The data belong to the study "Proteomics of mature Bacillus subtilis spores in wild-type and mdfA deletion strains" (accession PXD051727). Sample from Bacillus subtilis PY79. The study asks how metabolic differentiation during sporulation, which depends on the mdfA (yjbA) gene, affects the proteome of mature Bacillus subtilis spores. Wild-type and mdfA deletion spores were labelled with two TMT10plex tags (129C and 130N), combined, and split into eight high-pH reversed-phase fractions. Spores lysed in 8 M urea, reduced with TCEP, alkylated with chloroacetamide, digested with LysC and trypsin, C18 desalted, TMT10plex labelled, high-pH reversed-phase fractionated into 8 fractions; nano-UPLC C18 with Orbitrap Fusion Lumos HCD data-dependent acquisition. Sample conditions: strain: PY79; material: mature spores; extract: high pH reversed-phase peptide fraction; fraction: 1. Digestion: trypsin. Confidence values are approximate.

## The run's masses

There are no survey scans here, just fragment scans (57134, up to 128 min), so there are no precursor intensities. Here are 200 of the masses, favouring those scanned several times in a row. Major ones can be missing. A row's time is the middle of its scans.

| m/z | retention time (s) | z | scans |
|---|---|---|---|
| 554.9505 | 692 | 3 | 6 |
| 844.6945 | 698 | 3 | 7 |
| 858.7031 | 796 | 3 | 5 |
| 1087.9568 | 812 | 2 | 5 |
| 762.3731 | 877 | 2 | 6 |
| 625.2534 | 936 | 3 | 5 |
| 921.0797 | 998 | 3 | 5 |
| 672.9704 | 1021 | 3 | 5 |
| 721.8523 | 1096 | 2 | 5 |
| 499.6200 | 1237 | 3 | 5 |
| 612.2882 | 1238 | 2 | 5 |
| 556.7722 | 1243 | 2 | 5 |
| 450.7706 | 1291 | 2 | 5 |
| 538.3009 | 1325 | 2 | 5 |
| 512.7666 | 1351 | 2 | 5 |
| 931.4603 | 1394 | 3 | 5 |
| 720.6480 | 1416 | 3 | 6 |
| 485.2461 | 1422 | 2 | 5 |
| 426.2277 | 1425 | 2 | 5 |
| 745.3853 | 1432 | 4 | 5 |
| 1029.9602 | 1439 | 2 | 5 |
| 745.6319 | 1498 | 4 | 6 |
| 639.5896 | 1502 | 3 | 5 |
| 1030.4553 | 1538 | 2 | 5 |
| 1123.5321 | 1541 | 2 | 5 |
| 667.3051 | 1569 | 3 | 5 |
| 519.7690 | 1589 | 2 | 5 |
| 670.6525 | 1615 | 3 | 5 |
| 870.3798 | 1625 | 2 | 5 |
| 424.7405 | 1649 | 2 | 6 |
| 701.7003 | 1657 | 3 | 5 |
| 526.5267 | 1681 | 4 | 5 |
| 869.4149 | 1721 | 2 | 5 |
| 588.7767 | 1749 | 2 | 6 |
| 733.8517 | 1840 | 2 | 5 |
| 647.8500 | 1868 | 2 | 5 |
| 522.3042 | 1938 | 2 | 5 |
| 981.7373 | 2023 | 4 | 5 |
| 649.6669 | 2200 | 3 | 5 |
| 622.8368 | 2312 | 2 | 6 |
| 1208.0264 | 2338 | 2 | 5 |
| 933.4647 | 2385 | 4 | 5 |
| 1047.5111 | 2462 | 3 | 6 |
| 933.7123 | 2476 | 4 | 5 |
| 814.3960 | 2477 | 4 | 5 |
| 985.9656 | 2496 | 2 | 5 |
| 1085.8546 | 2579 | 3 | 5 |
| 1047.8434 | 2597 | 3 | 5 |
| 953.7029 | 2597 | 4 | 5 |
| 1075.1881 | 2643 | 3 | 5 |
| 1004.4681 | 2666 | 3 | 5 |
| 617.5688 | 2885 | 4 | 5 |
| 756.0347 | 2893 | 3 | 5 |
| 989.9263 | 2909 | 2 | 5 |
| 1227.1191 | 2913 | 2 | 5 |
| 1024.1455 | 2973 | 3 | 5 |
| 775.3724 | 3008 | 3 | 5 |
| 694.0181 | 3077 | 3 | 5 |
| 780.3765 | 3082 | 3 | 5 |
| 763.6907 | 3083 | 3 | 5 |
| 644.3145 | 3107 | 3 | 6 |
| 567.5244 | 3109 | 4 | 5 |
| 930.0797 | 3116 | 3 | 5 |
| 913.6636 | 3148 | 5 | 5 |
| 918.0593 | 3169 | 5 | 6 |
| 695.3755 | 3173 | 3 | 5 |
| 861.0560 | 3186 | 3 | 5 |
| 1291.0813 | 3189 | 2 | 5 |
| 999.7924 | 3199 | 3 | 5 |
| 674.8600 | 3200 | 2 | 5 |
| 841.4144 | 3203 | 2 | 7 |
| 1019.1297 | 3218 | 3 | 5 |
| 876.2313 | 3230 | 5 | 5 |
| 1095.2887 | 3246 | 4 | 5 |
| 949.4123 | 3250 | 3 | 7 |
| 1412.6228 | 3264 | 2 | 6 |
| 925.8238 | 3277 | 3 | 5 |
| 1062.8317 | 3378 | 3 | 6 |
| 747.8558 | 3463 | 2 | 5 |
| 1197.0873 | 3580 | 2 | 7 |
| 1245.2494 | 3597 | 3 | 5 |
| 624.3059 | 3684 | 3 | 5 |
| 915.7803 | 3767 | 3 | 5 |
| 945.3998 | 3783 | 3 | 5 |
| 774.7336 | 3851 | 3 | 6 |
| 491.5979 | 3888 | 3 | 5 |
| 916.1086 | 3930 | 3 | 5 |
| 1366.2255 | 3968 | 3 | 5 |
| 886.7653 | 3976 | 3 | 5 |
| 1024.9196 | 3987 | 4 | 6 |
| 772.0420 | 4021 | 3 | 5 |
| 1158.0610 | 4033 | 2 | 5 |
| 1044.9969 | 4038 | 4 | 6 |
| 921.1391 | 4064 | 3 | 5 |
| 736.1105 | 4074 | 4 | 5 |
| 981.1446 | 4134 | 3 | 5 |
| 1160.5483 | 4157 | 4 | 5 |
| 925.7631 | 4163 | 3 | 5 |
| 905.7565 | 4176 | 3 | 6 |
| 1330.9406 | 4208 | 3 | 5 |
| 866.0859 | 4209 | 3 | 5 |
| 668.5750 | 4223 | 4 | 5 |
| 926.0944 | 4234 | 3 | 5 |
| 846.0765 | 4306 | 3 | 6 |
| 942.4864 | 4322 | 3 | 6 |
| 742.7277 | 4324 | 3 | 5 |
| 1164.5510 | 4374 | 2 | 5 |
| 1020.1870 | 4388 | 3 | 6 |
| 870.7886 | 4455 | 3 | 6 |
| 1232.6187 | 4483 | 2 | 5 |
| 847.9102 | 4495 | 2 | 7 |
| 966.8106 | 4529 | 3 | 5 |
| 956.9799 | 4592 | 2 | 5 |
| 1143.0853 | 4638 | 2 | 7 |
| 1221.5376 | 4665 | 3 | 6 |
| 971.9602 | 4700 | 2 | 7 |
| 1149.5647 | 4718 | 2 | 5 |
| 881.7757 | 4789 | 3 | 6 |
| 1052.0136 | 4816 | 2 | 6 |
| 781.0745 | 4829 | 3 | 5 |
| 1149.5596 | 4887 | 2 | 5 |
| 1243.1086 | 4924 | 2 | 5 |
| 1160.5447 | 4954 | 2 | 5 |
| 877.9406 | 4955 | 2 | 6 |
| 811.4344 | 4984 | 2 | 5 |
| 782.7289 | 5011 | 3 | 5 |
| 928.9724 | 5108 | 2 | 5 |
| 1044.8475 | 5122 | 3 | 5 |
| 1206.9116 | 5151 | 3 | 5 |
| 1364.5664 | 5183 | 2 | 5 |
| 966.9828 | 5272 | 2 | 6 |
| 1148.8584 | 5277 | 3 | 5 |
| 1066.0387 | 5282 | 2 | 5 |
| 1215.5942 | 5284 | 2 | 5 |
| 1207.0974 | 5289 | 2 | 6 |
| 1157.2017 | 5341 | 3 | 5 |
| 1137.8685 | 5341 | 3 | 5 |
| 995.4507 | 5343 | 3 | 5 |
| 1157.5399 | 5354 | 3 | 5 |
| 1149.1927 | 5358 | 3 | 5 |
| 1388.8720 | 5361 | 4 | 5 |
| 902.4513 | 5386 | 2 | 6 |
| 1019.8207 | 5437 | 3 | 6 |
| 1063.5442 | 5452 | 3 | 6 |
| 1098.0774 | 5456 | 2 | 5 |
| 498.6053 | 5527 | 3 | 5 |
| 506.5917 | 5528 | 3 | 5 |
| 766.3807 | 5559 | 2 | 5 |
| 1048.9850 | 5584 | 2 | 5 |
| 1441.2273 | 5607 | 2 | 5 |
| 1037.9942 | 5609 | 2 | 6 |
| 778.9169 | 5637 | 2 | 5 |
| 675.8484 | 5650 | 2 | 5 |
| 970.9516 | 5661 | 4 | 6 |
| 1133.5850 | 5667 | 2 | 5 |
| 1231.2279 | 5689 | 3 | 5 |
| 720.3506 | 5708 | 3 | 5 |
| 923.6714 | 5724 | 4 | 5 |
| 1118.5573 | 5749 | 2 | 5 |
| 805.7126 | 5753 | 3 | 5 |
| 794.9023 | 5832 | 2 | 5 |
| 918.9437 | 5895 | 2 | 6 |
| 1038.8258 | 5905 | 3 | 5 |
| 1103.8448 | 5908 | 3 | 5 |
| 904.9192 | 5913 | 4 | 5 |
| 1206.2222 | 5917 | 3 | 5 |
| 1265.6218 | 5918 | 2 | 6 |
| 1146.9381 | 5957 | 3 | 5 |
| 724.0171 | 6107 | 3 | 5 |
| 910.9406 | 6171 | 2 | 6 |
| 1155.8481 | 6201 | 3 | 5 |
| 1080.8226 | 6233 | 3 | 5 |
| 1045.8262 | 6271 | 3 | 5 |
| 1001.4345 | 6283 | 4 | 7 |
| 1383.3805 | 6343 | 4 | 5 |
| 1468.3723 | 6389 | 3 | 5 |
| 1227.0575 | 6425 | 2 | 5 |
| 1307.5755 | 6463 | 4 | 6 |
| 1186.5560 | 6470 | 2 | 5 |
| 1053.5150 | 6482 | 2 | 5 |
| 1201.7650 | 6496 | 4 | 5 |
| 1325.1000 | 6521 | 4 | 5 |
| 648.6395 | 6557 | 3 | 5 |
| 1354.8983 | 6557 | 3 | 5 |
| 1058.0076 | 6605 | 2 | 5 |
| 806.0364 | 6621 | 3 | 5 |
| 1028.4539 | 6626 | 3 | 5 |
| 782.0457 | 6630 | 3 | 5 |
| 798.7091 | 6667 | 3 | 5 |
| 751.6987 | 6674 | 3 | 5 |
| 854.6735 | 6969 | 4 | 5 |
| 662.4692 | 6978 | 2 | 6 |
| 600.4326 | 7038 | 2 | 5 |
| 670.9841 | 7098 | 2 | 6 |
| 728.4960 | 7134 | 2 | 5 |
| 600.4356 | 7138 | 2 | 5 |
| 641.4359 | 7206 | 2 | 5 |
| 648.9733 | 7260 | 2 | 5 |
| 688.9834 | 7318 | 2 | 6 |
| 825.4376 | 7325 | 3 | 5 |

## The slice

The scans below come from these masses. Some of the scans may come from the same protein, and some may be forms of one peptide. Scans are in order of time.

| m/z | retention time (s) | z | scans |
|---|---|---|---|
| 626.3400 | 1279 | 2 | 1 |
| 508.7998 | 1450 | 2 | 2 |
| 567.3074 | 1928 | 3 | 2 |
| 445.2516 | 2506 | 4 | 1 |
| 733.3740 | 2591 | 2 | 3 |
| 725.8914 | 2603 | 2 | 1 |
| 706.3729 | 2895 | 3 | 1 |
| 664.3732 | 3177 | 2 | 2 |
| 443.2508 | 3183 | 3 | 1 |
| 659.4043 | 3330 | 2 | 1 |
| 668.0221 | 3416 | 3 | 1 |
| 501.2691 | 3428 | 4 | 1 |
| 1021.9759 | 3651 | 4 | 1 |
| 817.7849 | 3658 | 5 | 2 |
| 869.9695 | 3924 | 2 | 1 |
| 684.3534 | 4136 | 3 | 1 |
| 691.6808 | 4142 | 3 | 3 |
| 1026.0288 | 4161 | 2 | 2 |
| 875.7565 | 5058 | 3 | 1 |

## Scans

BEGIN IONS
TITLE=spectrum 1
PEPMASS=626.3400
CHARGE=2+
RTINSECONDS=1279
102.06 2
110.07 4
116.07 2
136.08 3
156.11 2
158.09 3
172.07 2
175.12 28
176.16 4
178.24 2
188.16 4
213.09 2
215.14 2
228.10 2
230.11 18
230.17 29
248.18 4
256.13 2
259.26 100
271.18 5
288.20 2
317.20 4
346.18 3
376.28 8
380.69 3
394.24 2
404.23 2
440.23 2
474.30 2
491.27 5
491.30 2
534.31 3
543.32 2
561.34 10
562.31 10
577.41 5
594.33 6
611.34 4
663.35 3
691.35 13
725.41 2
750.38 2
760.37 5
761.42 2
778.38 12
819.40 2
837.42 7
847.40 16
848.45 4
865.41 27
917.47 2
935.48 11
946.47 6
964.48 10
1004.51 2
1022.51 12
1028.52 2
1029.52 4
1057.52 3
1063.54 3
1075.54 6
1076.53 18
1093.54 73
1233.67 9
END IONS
Leading candidate: [+229.1629]-SSSAESSVIR - 99%
Fragment annotation: y1+ 175.12; y2+ 288.20; y4+ 474.30; y5+ 561.34; y7+ 761.42; y8+ 848.45; y9+ 935.48; b1+ 317.20; b2+ 404.23; b3+ 491.27; b4+ 562.31; b5+ 691.35; b6+ 778.38; b7+ 865.41; b8+ 964.48; y1-NH3+ 158.09; y2-NH3+ 271.18; y5-H2O+ 543.32; y9-H2O+ 917.47; b6-H2O+ 760.37; b7-H2O+ 847.40; b8-H2O+ 946.47; a4+ 534.31; a5+ 663.35; a6+ 750.38; a7+ 837.42; immonium E 102.06; whole tag 230.17

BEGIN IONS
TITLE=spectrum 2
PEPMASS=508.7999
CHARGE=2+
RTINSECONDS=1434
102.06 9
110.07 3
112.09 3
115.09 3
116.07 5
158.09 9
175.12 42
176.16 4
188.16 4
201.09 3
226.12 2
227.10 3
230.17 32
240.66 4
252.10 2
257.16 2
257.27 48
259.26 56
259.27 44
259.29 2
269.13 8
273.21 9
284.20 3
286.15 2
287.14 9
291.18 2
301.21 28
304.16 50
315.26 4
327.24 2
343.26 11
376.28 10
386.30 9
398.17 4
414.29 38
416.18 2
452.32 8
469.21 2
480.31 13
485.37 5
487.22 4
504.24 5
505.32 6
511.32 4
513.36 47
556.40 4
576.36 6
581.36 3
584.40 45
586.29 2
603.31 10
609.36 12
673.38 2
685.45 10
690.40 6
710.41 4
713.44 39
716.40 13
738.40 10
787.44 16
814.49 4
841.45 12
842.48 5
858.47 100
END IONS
Leading candidate: [+229.1629]-AIVAEER - 99%
Fragment annotation: y1+ 175.12; y2+ 304.16; y4+ 504.24; y5+ 603.31; y6+ 716.40; b1+ 301.21; b2+ 414.29; b3+ 513.36; b4+ 584.40; b5+ 713.44; b6+ 842.48; y1-NH3+ 158.09; y2-H2O+ 286.15; y2-NH3+ 287.14; y3-NH3+ 416.18; y4-NH3+ 487.22; y5-NH3+ 586.29; a1+ 273.21; a2+ 386.30; a3+ 485.37; a4+ 556.40; a5+ 685.45; a6+ 814.49; int(AE) 201.09; int(IVA) 284.20; immonium E 102.06; immonium R-NH3 112.09; whole tag 230.17
Probable second peptide in the scan: [+229.1629]-IHEEPNAEK[+229.1629], 3+, precursor 508.95. Ions: y1+ 376.28; b2+ 480.31; y2+ 505.32; y3+ 576.36; b3+ 609.36; y4+ 690.40; b4+ 738.40

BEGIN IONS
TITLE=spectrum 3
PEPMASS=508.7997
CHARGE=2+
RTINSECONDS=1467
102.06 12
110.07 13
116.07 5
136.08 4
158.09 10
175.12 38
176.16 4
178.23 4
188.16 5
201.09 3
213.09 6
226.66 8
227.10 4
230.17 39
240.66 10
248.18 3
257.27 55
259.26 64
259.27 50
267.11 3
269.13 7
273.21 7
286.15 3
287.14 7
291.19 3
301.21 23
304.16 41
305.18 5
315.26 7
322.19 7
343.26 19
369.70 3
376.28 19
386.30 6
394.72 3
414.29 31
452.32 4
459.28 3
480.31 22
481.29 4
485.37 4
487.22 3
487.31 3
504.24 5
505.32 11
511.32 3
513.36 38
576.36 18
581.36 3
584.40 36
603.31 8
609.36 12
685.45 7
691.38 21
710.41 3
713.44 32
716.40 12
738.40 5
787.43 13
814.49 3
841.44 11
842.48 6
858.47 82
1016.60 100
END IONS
Same precursor as scan 2. Recurring here: scan 2's b4+, b5+, b6+, y1+, y2+, y4+, y5+ and y6+.
Leading candidate: [+229.1629]-AIVAEER - 99%
Fragment annotation: y1+ 175.12; y2+ 304.16; y4+ 504.24; y5+ 603.31; y6+ 716.40; b1+ 301.21; b2+ 414.29; b3+ 513.36; b4+ 584.40; b5+ 713.44; b6+ 842.48; y1-NH3+ 158.09; y2-H2O+ 286.15; y2-NH3+ 287.14; y4-NH3+ 487.22; a1+ 273.21; a2+ 386.30; a3+ 485.37; a5+ 685.45; a6+ 814.49; precursor+ 1016.60; immonium E 102.06; whole tag 230.17

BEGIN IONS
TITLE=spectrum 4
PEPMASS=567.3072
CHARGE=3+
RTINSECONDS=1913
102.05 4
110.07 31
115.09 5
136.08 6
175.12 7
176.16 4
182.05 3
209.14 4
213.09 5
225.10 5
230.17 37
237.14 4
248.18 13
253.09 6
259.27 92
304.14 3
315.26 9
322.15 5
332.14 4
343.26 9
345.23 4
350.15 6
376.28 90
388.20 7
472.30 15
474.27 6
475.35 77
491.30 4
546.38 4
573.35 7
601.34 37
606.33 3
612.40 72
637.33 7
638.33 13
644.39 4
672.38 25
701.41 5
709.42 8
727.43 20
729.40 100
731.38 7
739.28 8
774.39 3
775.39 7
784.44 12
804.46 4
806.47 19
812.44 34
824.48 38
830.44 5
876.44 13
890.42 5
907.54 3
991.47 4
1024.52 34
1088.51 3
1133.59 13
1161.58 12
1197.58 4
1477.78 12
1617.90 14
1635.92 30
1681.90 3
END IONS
Leading candidate: [+229.1629]-IEEAGM[+15.9949]PDHVK[+229.1629] - 99%
Fragment annotation: y1+ 376.28; y2+ 475.35; y3+ 612.40; y4+ 727.43; y5+ 824.48; b1+ 343.26; b2+ 472.30; b3+ 601.34; b4+ 672.38; b5+ 729.40; b6+ 876.44; b8+ 1088.51; y4-H2O+ 709.42; y5-H2O+ 806.47; b6-CH4SO+ 812.44; b8-CH4SO+ 1024.52; b9-CH4SO+ 1161.58; a1+ 315.26; a3+ 573.35; a4+ 644.39; a5+ 701.41; int(HV-CO) 209.14; int(PD) 213.09; int(DH-CO) 225.10; int(HV) 237.14; int(DH) 253.09; int(PDH) 350.15; immonium E 102.05; immonium H 110.07; whole tag 230.17

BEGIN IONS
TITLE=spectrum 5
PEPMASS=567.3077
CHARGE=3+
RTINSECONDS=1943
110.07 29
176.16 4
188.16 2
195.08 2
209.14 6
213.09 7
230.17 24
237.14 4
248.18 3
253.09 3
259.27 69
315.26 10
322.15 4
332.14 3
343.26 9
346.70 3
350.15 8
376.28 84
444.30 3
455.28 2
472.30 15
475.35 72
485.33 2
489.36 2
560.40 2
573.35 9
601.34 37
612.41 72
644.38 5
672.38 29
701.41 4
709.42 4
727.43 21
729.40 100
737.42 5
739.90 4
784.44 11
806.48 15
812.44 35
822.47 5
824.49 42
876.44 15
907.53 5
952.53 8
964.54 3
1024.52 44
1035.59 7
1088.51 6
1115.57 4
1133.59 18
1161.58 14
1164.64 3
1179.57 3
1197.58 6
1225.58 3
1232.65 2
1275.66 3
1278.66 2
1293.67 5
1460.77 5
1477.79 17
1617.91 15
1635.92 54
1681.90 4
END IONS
The same precursor as scan 4. Recurring here: scan 4's b5+, b6+, b8+, y1+, y2+, y3+, y4+ and y5+.
Leading candidate: [+229.1629]-IEEAGM[+15.9949]PDHVK[+229.1629] - 99%
Fragment annotation: y1+ 376.28; y2+ 475.35; y3+ 612.41; y4+ 727.43; y5+ 824.49; b1+ 343.26; b2+ 472.30; b3+ 601.34; b4+ 672.38; b5+ 729.40; b6+ 876.44; b8+ 1088.51; b9+ 1225.58; y4-H2O+ 709.42; y5-H2O+ 806.48; y6-CH4SO+ 907.53; y7-CH4SO+ 964.54; y8-CH4SO+ 1035.59; y10-CH4SO+ 1293.67; b6-CH4SO+ 812.44; b8-CH4SO+ 1024.52; b9-CH4SO+ 1161.58; a1+ 315.26; a2+ 444.30; a3+ 573.35; a4+ 644.38; a5+ 701.41; a9+ 1197.58; int(HV-CO) 209.14; int(PD) 213.09; int(HV) 237.14; int(DH) 253.09; int(PDH) 350.15; immonium H 110.07; whole tag 230.17

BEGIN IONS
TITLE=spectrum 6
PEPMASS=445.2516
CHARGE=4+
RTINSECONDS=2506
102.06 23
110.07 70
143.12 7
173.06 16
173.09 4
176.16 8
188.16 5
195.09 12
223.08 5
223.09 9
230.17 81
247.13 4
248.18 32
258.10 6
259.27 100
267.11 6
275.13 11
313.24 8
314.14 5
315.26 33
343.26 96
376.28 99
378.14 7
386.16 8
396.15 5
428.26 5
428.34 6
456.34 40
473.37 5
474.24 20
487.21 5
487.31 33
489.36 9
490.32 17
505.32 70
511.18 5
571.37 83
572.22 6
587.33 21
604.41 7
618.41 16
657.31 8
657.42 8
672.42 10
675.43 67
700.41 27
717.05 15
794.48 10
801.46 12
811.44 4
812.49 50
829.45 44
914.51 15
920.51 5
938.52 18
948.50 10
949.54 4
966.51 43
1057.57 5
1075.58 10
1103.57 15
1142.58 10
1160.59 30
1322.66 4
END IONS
Leading candidate: [+229.1629]-LLDEEHHGLEK[+229.1629] - 99%
Fragment annotation: y1+ 376.28; y2+ 505.32; y3+ 618.41; y4+ 675.43; y5+ 812.49; y6+ 949.54; y9+ 1322.66; b1+ 343.26; b2+ 456.34; b3+ 571.37; b4+ 700.41; b5+ 829.45; b6+ 966.51; b7+ 1103.57; b8+ 1160.59; y2-H2O+ 487.31; y4-H2O+ 657.42; y5-H2O+ 794.48; b5-H2O+ 811.44; b6-H2O+ 948.50; b8-H2O+ 1142.58; a1+ 315.26; a2+ 428.34; a4+ 672.42; a5+ 801.46; a6+ 938.52; a7+ 1075.58; int(HG) 195.09; int(HH-CO) 247.13; int(EH) 267.11; int(HH) 275.13; int(EEH-H2O) 378.14; int(EEH) 396.15; int(LDEE) 487.21; int(DEEH) 511.18; immonium E 102.06; immonium H 110.07; whole tag 230.17

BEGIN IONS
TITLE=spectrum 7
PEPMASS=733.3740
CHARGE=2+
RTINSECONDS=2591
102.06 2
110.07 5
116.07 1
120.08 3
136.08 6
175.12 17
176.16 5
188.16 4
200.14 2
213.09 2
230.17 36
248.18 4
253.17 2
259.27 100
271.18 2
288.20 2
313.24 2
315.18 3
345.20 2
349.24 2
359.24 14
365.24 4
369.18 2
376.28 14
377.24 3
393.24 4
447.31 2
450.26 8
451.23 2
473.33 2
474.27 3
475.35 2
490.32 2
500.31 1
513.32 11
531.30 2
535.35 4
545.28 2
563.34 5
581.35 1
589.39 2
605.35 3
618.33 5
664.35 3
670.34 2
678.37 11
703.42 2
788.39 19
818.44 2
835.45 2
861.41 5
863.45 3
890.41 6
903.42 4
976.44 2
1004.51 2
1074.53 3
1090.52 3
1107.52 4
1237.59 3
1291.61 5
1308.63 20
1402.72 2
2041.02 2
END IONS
Leading candidate: [+229.1629]-YGIDGQEDALR - 99%
Fragment annotation: y1+ 175.12; y2+ 288.20; y3+ 359.24; y4+ 474.27; y7+ 788.39; y8+ 903.42; b1+ 393.24; b2+ 450.26; b3+ 563.34; b4+ 678.37; b6+ 863.45; b8+ 1107.52; y2-NH3+ 271.18; a1+ 365.24; a3+ 535.35; a6+ 835.45; immonium E 102.06; immonium Y 136.08; whole tag 230.17

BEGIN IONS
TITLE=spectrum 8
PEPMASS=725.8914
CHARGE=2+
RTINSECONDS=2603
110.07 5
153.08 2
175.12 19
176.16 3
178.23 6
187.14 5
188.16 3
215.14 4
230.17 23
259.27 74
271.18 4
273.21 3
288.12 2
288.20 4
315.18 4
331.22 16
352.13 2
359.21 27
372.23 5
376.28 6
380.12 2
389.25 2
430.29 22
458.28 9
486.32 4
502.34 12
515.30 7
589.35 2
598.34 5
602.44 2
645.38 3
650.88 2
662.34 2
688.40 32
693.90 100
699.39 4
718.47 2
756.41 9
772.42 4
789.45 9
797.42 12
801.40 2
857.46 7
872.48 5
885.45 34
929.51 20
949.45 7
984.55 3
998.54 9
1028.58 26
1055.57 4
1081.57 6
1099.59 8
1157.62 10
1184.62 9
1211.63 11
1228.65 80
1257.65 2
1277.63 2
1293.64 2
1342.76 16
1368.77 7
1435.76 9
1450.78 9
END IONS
Leading candidate: [+229.1629]-EVGM[+15.9949]TGEITLR - 99%
Fragment annotation: y1+ 175.12; y2+ 288.20; y3+ 389.25; y4+ 502.34; y6+ 688.40; y7+ 789.45; b1+ 359.21; b2+ 458.28; b3+ 515.30; b4+ 662.34; b7+ 949.45; y2-NH3+ 271.18; y3-NH3+ 372.23; y7-NH3+ 772.42; y8-CH4SO+ 872.48; y9-CH4SO+ 929.51; y10-CH4SO+ 1028.58; b4-CH4SO+ 598.34; b5-CH4SO+ 699.39; b6-CH4SO+ 756.41; b7-CH4SO+ 885.45; b8-CH4SO+ 998.54; b9-CH4SO+ 1099.59; a1+ 331.22; a2+ 430.29; precursor-CH4SO++ 693.90; precursor+ 1450.78; int(TGE) 288.12; whole tag 230.17

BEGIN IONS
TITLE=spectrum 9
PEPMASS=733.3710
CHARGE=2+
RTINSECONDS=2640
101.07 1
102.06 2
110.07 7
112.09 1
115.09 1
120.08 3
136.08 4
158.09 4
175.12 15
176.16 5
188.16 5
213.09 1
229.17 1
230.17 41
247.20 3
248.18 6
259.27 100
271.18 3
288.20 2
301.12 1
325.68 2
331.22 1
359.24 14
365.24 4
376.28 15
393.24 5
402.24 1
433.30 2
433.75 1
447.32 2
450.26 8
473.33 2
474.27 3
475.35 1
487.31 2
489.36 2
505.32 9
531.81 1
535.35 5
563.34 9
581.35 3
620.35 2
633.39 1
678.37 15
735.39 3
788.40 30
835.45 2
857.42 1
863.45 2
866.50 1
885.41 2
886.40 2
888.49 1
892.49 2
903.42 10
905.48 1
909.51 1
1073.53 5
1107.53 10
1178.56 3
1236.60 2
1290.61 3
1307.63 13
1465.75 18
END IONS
The same precursor as scan 7. The peaks in common include that scan's b6+, b8+, y1+, y2+, y3+, y4+, y7+ and y8+.
Leading candidate: [+229.1629]-YGIDGQEDALR - 90%
Fragment annotation: y1+ 175.12; y2+ 288.20; y3+ 359.24; y4+ 474.27; y7+ 788.40; y8+ 903.42; y10+ 1073.53; b1+ 393.24; b2+ 450.26; b3+ 563.34; b4+ 678.37; b5+ 735.39; b6+ 863.45; b8+ 1107.53; b9+ 1178.56; y1-NH3+ 158.09; y2-NH3+ 271.18; y8-H2O+ 885.41; y8-NH3+ 886.40; a1+ 365.24; a3+ 535.35; precursor+ 1465.75; int(DGQ) 301.12; immonium Q 101.07; immonium E 102.06; immonium R-NH3 112.09; immonium Y 136.08; whole tag 230.17

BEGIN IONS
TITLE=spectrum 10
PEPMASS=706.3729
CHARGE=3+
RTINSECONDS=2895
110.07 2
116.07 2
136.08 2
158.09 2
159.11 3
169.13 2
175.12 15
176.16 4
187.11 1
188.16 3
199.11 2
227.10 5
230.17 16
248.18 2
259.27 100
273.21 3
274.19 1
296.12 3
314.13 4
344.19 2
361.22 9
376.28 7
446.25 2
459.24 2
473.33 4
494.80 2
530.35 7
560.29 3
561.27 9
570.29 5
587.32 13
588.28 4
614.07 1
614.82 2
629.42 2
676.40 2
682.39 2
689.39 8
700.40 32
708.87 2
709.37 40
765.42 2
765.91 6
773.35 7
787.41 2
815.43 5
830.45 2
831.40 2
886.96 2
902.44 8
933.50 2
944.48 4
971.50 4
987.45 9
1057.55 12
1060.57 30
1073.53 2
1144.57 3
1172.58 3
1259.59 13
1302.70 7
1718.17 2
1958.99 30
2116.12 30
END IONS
Leading candidate: [+229.1629]-DNEK[+229.1629]DIEDIPESVR - 99%
Fragment annotation: y1+ 175.12; y2+ 274.19; y3+ 361.22; y5+ 587.32; y6+ 700.40; y7+ 815.43; y8+ 944.48; y9+ 1057.55; y10+ 1172.58; y11++ 765.42; y13++ 886.96; b2+ 459.24; b3+ 588.28; b5+ 1060.57; b7+ 1302.70; b8++ 709.37; b9++ 765.91; y1-NH3+ 158.09; y3-NH3+ 344.19; y5-NH3+ 570.29; y6-H2O+ 682.39; a3+ 560.29; int(PES-H2O) 296.12; int(PES) 314.13; whole tag 230.17
Probable second peptide in the scan: [+229.1629]-TDDPDVDPVGSC[+57.0215]VGPK[+229.1629], 3+, precursor 706.03. Ions: y1+ 376.28; b2+ 446.25; y2+ 473.33; y3+ 530.35; b3+ 561.27; y4+ 629.42; b5+ 773.35; y7+ 933.50; b7+ 987.45

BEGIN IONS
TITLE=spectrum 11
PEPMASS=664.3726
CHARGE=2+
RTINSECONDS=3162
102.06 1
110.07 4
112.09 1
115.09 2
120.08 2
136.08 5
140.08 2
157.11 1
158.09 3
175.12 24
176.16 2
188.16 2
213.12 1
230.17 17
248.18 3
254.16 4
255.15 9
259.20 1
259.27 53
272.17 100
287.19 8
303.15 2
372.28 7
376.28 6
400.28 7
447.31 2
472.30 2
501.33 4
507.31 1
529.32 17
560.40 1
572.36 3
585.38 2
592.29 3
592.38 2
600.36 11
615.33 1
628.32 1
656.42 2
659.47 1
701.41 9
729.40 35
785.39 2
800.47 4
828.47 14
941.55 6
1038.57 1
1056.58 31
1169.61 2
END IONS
Leading candidate: [+229.1629]-GIEAEVLDPR - 99%
Fragment annotation: y1+ 175.12; y2+ 272.17; b1+ 287.19; b2+ 400.28; b3+ 529.32; b4+ 600.36; b5+ 729.40; b6+ 828.47; b7+ 941.55; b8+ 1056.58; y1-H2O+ 157.11; y1-NH3+ 158.09; y2-H2O+ 254.16; y2-NH3+ 255.15; b8-H2O+ 1038.57; a1+ 259.20; a2+ 372.28; a3+ 501.33; a4+ 572.36; a5+ 701.41; a6+ 800.47; immonium E 102.06; immonium R-NH3 112.09; whole tag 230.17

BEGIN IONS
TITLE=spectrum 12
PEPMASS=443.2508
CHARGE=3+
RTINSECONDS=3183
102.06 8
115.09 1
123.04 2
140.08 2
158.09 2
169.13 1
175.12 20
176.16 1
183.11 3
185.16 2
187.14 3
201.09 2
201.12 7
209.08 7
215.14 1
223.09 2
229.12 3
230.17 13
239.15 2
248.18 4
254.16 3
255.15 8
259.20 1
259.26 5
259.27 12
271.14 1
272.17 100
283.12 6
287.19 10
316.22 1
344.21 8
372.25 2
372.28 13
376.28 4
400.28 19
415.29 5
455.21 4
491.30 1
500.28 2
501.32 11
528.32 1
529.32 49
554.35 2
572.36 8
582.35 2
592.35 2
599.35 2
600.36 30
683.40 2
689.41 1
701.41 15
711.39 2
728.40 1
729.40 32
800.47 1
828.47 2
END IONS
Same neutral mass as scan 11, at another charge and at about the same time. The peaks in common include that scan's b1+, b2+, b3+, b4+, b5+, b6+, y1+ and y2+.
Leading candidate: [+229.1629]-GIEAEVLDPR - 99%
Fragment annotation: y1+ 175.12; y2+ 272.17; y4+ 500.28; y5+ 599.35; y6+ 728.40; b1+ 287.19; b2+ 400.28; b3+ 529.32; b4+ 600.36; b5+ 729.40; b6+ 828.47; y1-NH3+ 158.09; y2-H2O+ 254.16; y2-NH3+ 255.15; b4-H2O+ 582.35; b5-H2O+ 711.39; a1+ 259.20; a2+ 372.28; a3+ 501.32; a4+ 572.36; a5+ 701.41; a6+ 800.47; int(EA) 201.09; int(EV-CO) 201.12; int(EV) 229.12; immonium E 102.06; whole tag 230.17

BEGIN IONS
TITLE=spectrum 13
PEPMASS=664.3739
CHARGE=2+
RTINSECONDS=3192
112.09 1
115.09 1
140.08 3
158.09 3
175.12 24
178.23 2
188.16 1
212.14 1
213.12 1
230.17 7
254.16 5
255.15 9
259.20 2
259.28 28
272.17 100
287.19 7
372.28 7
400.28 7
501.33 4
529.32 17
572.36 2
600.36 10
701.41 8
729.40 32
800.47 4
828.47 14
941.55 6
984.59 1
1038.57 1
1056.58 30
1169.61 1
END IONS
The same precursor as scan 11. Recurring here: that scan's b3+, b4+, b5+, b6+, b7+, b8+, y1+ and y2+.
Leading candidate: [+229.1629]-GIEAEVLDPR - 99%
Fragment annotation: y1+ 175.12; y2+ 272.17; b1+ 287.19; b2+ 400.28; b3+ 529.32; b4+ 600.36; b5+ 729.40; b6+ 828.47; b7+ 941.55; b8+ 1056.58; y1-NH3+ 158.09; y2-H2O+ 254.16; y2-NH3+ 255.15; b8-H2O+ 1038.57; a1+ 259.20; a2+ 372.28; a3+ 501.33; a4+ 572.36; a5+ 701.41; a6+ 800.47; immonium R-NH3 112.09; whole tag 230.17

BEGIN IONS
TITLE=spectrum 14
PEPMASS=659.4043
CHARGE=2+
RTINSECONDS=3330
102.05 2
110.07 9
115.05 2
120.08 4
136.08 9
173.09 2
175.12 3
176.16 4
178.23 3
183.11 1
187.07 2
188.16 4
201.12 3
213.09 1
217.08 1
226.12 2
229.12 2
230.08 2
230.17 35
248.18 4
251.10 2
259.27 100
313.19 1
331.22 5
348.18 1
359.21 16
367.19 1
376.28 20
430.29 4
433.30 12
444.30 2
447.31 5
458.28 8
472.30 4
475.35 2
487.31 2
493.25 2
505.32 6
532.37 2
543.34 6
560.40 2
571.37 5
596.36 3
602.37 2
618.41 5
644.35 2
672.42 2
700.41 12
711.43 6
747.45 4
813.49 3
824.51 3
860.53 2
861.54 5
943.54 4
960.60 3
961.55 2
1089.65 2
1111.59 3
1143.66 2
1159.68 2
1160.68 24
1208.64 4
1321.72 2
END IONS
Leading candidate: [+229.1629]-EVLEIEK[+229.1629] - 99%
Fragment annotation: y1+ 376.28; y2+ 505.32; y3+ 618.41; y4+ 747.45; y5+ 860.53; b1+ 359.21; b2+ 458.28; b3+ 571.37; b4+ 700.41; b5+ 813.49; y2-H2O+ 487.31; a1+ 331.22; a2+ 430.29; a4+ 672.42; immonium E 102.05; whole tag 230.17

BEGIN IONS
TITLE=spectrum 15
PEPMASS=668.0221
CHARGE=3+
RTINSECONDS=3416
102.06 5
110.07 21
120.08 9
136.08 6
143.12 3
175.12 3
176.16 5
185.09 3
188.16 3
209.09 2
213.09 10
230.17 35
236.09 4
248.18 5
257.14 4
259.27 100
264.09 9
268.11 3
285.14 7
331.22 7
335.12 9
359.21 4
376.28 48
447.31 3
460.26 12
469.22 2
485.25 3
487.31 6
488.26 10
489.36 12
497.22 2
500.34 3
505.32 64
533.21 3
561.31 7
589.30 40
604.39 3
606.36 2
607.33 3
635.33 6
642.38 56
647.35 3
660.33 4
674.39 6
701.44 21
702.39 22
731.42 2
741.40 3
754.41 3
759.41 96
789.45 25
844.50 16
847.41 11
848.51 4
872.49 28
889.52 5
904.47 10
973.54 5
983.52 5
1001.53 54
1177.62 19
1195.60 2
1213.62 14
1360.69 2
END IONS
Leading candidate: [+229.1629]-TEELGIEPDFHEK[+229.1629] - 99%
Fragment annotation: y1+ 376.28; y2+ 505.32; y3+ 642.38; y4+ 789.45; y5+ 904.47; b1+ 331.22; b2+ 460.26; b3+ 589.30; b4+ 702.39; b5+ 759.41; b6+ 872.49; b7+ 1001.53; b9+ 1213.62; b10+ 1360.69; y2-H2O+ 487.31; b5-H2O+ 741.40; b7-H2O+ 983.52; b9-H2O+ 1195.60; a3+ 561.31; a4+ 674.39; a5+ 731.42; a6+ 844.50; a7+ 973.54; int(PD-CO) 185.09; int(PD) 213.09; int(FH-CO) 257.14; int(FH) 285.14; int(PDFH) 497.22; immonium E 102.06; immonium H 110.07; immonium F 120.08; whole tag 230.17

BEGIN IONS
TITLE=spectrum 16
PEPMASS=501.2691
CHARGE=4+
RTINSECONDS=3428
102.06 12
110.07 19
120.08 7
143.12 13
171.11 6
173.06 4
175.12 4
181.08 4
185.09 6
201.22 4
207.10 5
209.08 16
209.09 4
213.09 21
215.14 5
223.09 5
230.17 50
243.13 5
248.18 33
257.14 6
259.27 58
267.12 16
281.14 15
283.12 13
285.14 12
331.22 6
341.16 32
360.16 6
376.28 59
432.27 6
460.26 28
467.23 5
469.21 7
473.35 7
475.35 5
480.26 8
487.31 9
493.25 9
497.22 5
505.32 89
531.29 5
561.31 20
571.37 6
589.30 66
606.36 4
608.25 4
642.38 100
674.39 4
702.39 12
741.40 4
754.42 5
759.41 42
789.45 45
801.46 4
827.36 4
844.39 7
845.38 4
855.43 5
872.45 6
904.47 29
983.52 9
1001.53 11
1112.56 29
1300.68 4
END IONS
Same neutral mass as scan 15, in a different charge state and at about the same time. Recurring here: scan 15's b3+, b4+, b5+, y1+, y2+, y3+, y4+ and y5+.
Leading candidate: [+229.1629]-TEELGIEPDFHEK[+229.1629] - 99%
Fragment annotation: y1+ 376.28; y2+ 505.32; y3+ 642.38; y4+ 789.45; y5+ 904.47; y9+ 1300.68; b1+ 331.22; b2+ 460.26; b3+ 589.30; b4+ 702.39; b5+ 759.41; y2-H2O+ 487.31; y7-H2O+ 1112.56; b5-H2O+ 741.40; a2+ 432.27; a3+ 561.31; a4+ 674.39; precursor++ 1001.53; int(LG-CO) 143.12; int(LG) 171.11; int(PD-CO) 185.09; int(PD) 213.09; int(EL-CO) 215.14; int(EL) 243.13; int(FH-CO) 257.14; int(FH) 285.14; int(PDF) 360.16; int(PDFH) 497.22; immonium E 102.06; immonium H 110.07; immonium F 120.08; whole tag 230.17

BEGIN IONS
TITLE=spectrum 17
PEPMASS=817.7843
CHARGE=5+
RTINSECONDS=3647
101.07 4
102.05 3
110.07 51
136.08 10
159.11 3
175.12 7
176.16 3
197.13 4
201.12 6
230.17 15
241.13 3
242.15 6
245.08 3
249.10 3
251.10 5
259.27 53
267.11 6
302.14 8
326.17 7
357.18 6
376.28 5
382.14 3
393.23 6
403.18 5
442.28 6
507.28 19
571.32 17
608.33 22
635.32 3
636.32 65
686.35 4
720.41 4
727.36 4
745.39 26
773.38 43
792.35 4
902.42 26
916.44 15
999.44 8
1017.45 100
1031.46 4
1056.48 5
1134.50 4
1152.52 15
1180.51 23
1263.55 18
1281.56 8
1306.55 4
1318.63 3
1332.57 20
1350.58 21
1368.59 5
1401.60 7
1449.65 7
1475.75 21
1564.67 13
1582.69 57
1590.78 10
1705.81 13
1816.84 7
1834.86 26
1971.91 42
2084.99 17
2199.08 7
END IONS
Leading candidate: [+229.1629]-YNEHEDYTSVDIQLIHEDDSK[+229.1629]DTEDEALM[+15.9949]R - 90%
Fragment annotation: y1+ 175.12; y5+ 635.32; b1+ 393.23; b2+ 507.28; b3+ 636.32; b4+ 773.38; b5+ 902.42; b6+ 1017.45; b7+ 1180.51; b8+ 1281.56; b9+ 1368.59; b11+ 1582.69; y4-CH4SO+ 442.28; y5-CH4SO+ 571.32; y6-CH4SO+ 686.35; y8-CH4SO+ 916.44; y9-CH4SO+ 1031.46; y11-CH4SO+ 1475.75; y12-CH4SO+ 1590.78; y13-CH4SO+ 1705.81; y14-CH4SO+ 1834.86; y15-CH4SO+ 1971.91; y16-CH4SO+ 2084.99; b6-H2O+ 999.44; b8-H2O+ 1263.55; b9-H2O+ 1350.58; b10-H2O+ 1449.65; b11-H2O+ 1564.67; b27-H2O++ 1816.84; a3+ 608.33; a4+ 745.39; a7+ 1152.52; int(IQ) 242.15; int(ED) 245.08; int(EH-H2O) 249.10; int(EH) 267.11; int(SVD) 302.14; int(DIQ) 357.18; int(HED) 382.14; int(TSVD) 403.18; immonium Q 101.07; immonium E 102.05; immonium H 110.07; immonium Y 136.08; whole tag 230.17

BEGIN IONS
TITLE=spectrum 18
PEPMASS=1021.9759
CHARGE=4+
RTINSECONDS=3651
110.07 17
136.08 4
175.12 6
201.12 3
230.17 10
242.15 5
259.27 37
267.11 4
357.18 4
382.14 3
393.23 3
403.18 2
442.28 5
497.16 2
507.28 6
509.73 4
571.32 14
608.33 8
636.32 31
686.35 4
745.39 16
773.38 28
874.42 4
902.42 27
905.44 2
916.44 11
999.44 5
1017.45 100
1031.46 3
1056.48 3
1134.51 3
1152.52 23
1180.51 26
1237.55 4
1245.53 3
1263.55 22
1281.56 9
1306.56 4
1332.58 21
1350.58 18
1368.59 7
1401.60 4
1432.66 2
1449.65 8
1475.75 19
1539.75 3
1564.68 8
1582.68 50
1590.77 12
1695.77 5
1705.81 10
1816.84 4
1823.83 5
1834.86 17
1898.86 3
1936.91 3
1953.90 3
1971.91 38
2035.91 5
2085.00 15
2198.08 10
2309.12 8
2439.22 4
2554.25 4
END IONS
Same neutral mass as scan 17, in a different charge state and at about the same time. Recurring here: that scan's b4+, b5+, b6+, b7+, b8+, b9+, b11+ and y1+.
Leading candidate: [+229.1629]-YNEHEDYTSVDIQLIHEDDSK[+229.1629]DTEDEALM[+15.9949]R - 99%
Fragment annotation: y1+ 175.12; y11+ 1539.75; y14+ 1898.86; y15+ 2035.91; b1+ 393.23; b2+ 507.28; b3+ 636.32; b4+ 773.38; b5+ 902.42; b6+ 1017.45; b7+ 1180.51; b8+ 1281.56; b9+ 1368.59; b11+ 1582.68; b12+ 1695.77; b13+ 1823.83; b14+ 1936.91; y4-CH4SO+ 442.28; y5-CH4SO+ 571.32; y6-CH4SO+ 686.35; y8-CH4SO+ 916.44; y9-CH4SO+ 1031.46; y11-CH4SO+ 1475.75; y13-CH4SO+ 1705.81; y14-CH4SO+ 1834.86; y15-CH4SO+ 1971.91; y16-CH4SO+ 2085.00; y17-CH4SO+ 2198.08; y19-CH4SO+ 2439.22; y20-CH4SO+ 2554.25; b6-H2O+ 999.44; b8-H2O+ 1263.55; b9-H2O+ 1350.58; b10-H2O+ 1449.65; b11-H2O+ 1564.68; b27-H2O++ 1816.84; a3+ 608.33; a4+ 745.39; a5+ 874.42; a7+ 1152.52; int(IQ) 242.15; int(EH) 267.11; int(DIQ) 357.18; int(HED) 382.14; int(TSVD) 403.18; int(HEDD) 497.16; immonium H 110.07; immonium Y 136.08; whole tag 230.17

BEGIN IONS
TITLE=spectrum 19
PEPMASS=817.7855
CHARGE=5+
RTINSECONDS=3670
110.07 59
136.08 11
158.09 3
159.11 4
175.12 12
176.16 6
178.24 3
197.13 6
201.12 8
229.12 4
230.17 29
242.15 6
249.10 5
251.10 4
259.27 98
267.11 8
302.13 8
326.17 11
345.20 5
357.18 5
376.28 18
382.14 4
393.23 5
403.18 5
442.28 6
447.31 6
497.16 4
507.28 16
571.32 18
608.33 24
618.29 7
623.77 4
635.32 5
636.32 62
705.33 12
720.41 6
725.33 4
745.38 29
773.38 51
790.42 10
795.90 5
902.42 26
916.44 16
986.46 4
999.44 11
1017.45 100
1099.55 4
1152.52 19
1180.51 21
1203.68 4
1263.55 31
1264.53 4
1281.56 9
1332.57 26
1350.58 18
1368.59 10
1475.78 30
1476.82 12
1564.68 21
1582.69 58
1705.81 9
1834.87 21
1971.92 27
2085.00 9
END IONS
Same precursor as scan 17 and at about the same time. Shared peaks include that scan's b5+, b6+, b7+, b8+, b9+, b11+, y1+ and y5+.
Leading candidate: [+229.1629]-YNEHEDYTSVDIQLIHEDDSK[+229.1629]DTEDEALM[+15.9949]R - 90%
Fragment annotation: y1+ 175.12; y5+ 635.32; b1+ 393.23; b2+ 507.28; b3+ 636.32; b4+ 773.38; b5+ 902.42; b6+ 1017.45; b7+ 1180.51; b8+ 1281.56; b9+ 1368.59; b11+ 1582.69; y1-NH3+ 158.09; y4-CH4SO+ 442.28; y5-CH4SO+ 571.32; y5-NH3+ 618.29; y8-CH4SO+ 916.44; y13-CH4SO+ 1705.81; y14-CH4SO+ 1834.87; y15-CH4SO+ 1971.92; y16-CH4SO+ 2085.00; b6-H2O+ 999.44; b8-H2O+ 1263.55; b8-NH3+ 1264.53; b9-H2O+ 1350.58; b10-H2O++ 725.33; b11-H2O+ 1564.68; a3+ 608.33; a4+ 745.38; a7+ 1152.52; int(DI-CO) 201.12; int(DI) 229.12; int(IQ) 242.15; int(EH-H2O) 249.10; int(EH) 267.11; int(SVD) 302.13; int(DIQ) 357.18; int(HED) 382.14; int(TSVD) 403.18; int(HEDD) 497.16; immonium H 110.07; immonium Y 136.08; whole tag 230.17

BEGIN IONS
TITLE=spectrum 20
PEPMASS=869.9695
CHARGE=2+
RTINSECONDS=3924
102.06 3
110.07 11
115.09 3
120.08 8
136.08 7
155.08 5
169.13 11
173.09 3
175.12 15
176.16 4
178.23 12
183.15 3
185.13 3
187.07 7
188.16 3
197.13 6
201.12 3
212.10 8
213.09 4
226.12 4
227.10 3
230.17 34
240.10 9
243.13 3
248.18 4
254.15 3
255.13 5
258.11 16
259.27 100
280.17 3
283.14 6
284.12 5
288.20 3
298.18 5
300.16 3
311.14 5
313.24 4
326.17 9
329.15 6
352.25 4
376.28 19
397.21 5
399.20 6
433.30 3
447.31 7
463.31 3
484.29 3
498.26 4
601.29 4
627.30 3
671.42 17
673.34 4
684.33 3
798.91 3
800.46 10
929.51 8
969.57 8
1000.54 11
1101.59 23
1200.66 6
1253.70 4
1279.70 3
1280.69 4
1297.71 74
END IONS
Leading candidate: EGAALPVTAEEGINVIR - 99%
Fragment annotation: y1+ 175.12; y2+ 288.20; y6+ 671.42; y7+ 800.46; y8+ 929.51; y9+ 1000.54; y10+ 1101.59; y11+ 1200.66; y12+ 1297.71; b2+ 187.07; b3+ 258.11; b4+ 329.15; y4-NH3+ 484.29; y12-H2O+ 1279.70; y12-NH3+ 1280.69; b3-H2O+ 240.10; b4-H2O+ 311.14; a1+ 102.06; int(PVT-H2O) 280.17; int(PVT) 298.18; int(EGI) 300.16; int(PVTAE) 498.26; int(PVTAEE) 627.30

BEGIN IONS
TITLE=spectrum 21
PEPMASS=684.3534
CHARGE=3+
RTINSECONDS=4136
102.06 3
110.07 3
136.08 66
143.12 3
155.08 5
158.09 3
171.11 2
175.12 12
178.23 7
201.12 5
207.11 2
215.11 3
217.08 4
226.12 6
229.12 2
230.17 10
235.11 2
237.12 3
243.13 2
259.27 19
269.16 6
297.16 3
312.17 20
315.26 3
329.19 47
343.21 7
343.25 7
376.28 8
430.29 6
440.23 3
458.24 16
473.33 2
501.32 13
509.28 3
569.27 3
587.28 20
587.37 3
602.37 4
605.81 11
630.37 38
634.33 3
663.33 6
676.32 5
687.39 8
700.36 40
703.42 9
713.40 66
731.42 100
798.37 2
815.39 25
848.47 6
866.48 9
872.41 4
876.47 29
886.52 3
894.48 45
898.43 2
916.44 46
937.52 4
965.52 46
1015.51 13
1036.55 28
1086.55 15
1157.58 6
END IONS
Leading candidate: [+229.1629]-ISAETYAAVTDIEEPGR - 99%
Fragment annotation: y1+ 175.12; y3+ 329.19; y4+ 458.24; y5+ 587.28; y6+ 700.36; y7+ 815.39; y8+ 916.44; y9+ 1015.51; y10+ 1086.55; y11+ 1157.58; b1+ 343.25; b2+ 430.29; b3+ 501.32; b4+ 630.37; b5+ 731.42; b6+ 894.48; b7+ 965.52; b8+ 1036.55; y1-NH3+ 158.09; y2-NH3+ 215.11; y3-NH3+ 312.17; y4-H2O+ 440.23; y5-H2O+ 569.27; y7-NH3+ 798.37; y8-H2O+ 898.43; b5-H2O+ 713.40; b6-H2O+ 876.47; a1+ 315.26; a3+ 473.33; a4+ 602.37; a5+ 703.42; a6+ 866.48; a7+ 937.52; int(AV-CO) 143.12; int(PG) 155.08; int(AV) 171.11; int(VT) 201.12; int(YA-CO) 207.11; int(TD) 217.08; int(DI) 229.12; int(YA) 235.11; int(IE) 243.13; immonium E 102.06; immonium Y 136.08; whole tag 230.17

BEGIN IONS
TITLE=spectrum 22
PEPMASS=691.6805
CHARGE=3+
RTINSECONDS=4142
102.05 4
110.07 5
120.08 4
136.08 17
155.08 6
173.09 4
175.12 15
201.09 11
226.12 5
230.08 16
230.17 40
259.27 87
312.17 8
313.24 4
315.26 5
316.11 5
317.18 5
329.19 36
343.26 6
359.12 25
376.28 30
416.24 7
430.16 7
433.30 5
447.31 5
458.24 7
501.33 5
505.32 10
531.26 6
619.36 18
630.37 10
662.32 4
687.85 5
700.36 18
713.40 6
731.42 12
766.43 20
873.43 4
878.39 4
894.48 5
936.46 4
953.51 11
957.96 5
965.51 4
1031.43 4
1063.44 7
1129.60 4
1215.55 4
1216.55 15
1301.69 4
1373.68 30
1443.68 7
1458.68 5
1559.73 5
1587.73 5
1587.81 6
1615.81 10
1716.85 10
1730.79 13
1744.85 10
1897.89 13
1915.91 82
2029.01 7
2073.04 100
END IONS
Against scan 21, the neutral mass is about 21.98 Da heavier. The peaks in common include that scan's b4+, b5+, b6+, b7+, y1+, y3+, y4+ and y6+.
Leading candidate: [+229.1629]-ISAETYAAVTDIEEPGR plus a sodium ion in place of a proton (+21.982 Da), site not determined - 90%
Fragment annotation: y1+ 175.12; y3+ 329.19; y4+ 458.24; y6+ 700.36; y13+ 1443.68; y16+ 1730.79; b1+ 343.26; b3+ 501.33; b4+ 630.37; b5+ 731.42; b6+ 894.48; b7+ 965.51; b11+ 1373.68; b13+ 1615.81; b14+ 1744.85; y3-NH3+ 312.17; b5-H2O+ 713.40; a1+ 315.26; a13+ 1587.81; a14+ 1716.85; precursor+ 2073.04; immonium E 102.05; immonium Y 136.08; whole tag 230.17

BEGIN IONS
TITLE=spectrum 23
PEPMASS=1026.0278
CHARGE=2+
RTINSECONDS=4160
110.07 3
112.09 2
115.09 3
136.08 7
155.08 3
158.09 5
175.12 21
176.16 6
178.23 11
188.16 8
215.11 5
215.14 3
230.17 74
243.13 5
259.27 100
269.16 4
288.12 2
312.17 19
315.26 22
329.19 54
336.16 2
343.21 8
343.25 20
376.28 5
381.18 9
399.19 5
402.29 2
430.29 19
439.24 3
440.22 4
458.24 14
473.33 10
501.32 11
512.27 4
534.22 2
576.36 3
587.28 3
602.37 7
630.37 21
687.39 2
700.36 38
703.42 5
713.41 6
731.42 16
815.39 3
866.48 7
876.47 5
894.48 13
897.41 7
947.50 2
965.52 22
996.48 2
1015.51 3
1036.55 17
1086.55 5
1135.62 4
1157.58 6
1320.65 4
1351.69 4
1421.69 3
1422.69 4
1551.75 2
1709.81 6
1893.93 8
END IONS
Same neutral mass as scan 21, in a different charge state and at about the same time. Shared peaks include scan 21's y3+, y4+, y5+, y6+, y7+, y9+, y10+ and y11+.
Leading candidate: [+229.1629]-ISAETYAAVTDIEEPGR - 99%
Fragment annotation: y1+ 175.12; y3+ 329.19; y4+ 458.24; y5+ 587.28; y6+ 700.36; y7+ 815.39; y9+ 1015.51; y10+ 1086.55; y11+ 1157.58; y12+ 1320.65; y13+ 1421.69; b1+ 343.25; b2+ 430.29; b3+ 501.32; b4+ 630.37; b5+ 731.42; b6+ 894.48; b7+ 965.52; b8+ 1036.55; b9+ 1135.62; b11+ 1351.69; y1-NH3+ 158.09; y2-NH3+ 215.11; y3-NH3+ 312.17; y4-H2O+ 440.22; b5-H2O+ 713.41; b6-H2O+ 876.47; b7-H2O+ 947.50; a1+ 315.26; a2+ 402.29; a3+ 473.33; a4+ 602.37; a5+ 703.42; a6+ 866.48; int(PG) 155.08; int(IE-CO) 215.14; int(IE) 243.13; int(SAE) 288.12; int(TYA) 336.16; immonium R-NH3 112.09; immonium Y 136.08; whole tag 230.17; y13+ isotope 1422.69

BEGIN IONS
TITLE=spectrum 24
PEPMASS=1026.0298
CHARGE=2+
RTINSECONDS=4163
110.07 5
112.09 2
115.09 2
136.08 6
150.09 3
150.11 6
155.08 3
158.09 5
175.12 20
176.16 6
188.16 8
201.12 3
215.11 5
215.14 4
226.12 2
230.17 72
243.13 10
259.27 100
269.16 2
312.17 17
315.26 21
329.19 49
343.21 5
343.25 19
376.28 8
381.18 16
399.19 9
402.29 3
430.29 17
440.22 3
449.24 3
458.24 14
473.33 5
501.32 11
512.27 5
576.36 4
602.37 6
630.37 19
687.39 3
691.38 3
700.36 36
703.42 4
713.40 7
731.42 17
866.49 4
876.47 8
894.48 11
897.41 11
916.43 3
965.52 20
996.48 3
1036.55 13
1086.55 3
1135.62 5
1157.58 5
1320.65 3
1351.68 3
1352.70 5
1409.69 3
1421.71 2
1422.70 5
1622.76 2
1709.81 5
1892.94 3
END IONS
Same precursor as scan 23 and at about the same time. The peaks in common include that scan's b9+, y1+, y3+, y4+, y6+, y10+, y11+ and y12+.
Leading candidate: [+229.1629]-ISAETYAAVTDIEEPGR - 99%
Fragment annotation: y1+ 175.12; y3+ 329.19; y4+ 458.24; y6+ 700.36; y8+ 916.43; y10+ 1086.55; y11+ 1157.58; y12+ 1320.65; b1+ 343.25; b2+ 430.29; b3+ 501.32; b4+ 630.37; b5+ 731.42; b6+ 894.48; b7+ 965.52; b8+ 1036.55; b9+ 1135.62; y1-NH3+ 158.09; y2-NH3+ 215.11; y3-NH3+ 312.17; y4-H2O+ 440.22; b5-H2O+ 713.40; b6-H2O+ 876.47; a1+ 315.26; a2+ 402.29; a3+ 473.33; a4+ 602.37; a5+ 703.42; a6+ 866.49; int(PG) 155.08; int(VT) 201.12; int(IE-CO) 215.14; int(IE) 243.13; immonium R-NH3 112.09; immonium Y 136.08; whole tag 230.17

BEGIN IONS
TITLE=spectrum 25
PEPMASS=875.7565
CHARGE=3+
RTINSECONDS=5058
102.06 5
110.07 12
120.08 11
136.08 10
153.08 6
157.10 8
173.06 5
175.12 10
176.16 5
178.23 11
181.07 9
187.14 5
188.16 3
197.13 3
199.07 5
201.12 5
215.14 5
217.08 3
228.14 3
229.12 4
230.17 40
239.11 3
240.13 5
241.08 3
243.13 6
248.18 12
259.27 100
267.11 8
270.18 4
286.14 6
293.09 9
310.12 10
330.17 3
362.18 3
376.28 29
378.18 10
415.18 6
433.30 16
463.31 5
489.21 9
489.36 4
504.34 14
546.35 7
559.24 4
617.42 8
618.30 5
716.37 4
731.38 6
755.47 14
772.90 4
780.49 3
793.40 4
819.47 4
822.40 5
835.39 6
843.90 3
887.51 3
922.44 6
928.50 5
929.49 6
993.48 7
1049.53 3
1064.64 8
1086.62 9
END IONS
Leading candidate: no reliable match

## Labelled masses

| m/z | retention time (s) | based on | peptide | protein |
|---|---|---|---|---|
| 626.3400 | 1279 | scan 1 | [+229.1629]-SSSAESSVIR | lon1 |
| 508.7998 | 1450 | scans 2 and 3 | [+229.1629]-AIVAEER | lon1 |
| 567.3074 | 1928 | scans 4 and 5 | [+229.1629]-IEEAGM[+15.9949]PDHVK[+229.1629] | lon1 |
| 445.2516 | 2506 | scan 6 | [+229.1629]-LLDEEHHGLEK[+229.1629] | lon1 |
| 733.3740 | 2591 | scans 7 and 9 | [+229.1629]-YGIDGQEDALR | iolW |
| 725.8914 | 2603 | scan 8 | [+229.1629]-EVGM[+15.9949]TGEITLR | lon1 |
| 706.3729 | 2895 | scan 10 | [+229.1629]-DNEK[+229.1629]DIEDIPESVR | lon1 |
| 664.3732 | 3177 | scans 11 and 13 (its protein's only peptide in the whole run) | [+229.1629]-GIEAEVLDPR | acoB (rests on one peptide) |
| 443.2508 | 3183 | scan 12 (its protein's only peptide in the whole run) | [+229.1629]-GIEAEVLDPR | acoB (rests on one peptide) |
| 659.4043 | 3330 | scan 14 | [+229.1629]-EVLEIEK[+229.1629] | lon1 |
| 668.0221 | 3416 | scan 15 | [+229.1629]-TEELGIEPDFHEK[+229.1629] | lon1 |
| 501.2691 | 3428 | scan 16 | [+229.1629]-TEELGIEPDFHEK[+229.1629] | lon1 |
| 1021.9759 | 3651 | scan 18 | [+229.1629]-YNEHEDYTSVDIQLIHEDDSK[+229.1629]DTEDEALM[+15.9949]R | lon1 |
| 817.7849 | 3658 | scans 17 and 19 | [+229.1629]-YNEHEDYTSVDIQLIHEDDSK[+229.1629]DTEDEALM[+15.9949]R | lon1 |
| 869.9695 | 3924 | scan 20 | EGAALPVTAEEGINVIR | iolW |
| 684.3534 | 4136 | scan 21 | [+229.1629]-ISAETYAAVTDIEEPGR | lon1 |
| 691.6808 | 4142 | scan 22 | [+229.1629]-ISAETYAAVTDIEEPGR plus a sodium ion in place of a proton (+21.982 Da), site not determined | lon1 |
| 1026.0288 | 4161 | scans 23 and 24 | [+229.1629]-ISAETYAAVTDIEEPGR | lon1 |
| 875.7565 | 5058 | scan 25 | unassigned | - |

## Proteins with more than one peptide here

- Scans 1, 2, 3, 4, 5, 6, 8, 10, 14, 15, 16, 17, 18, 19, 21, 22, 23 and 24: 10 peptides of Lon protease 1 (lon1, P37945). These scans cover residues 101-130, 146-162, 203-209, 256-266, 281-290, 317-327, 557-563, 647-659, 698-708 and 737-750 of its 774 residues.
- Scans 7, 9 and 20: 2 peptides of scyllo-inositol 2-dehydrogenase (NADP(+)) IolW (iolW, O32223). These scans cover residues 259-269 and 323-339 of its 358 residues.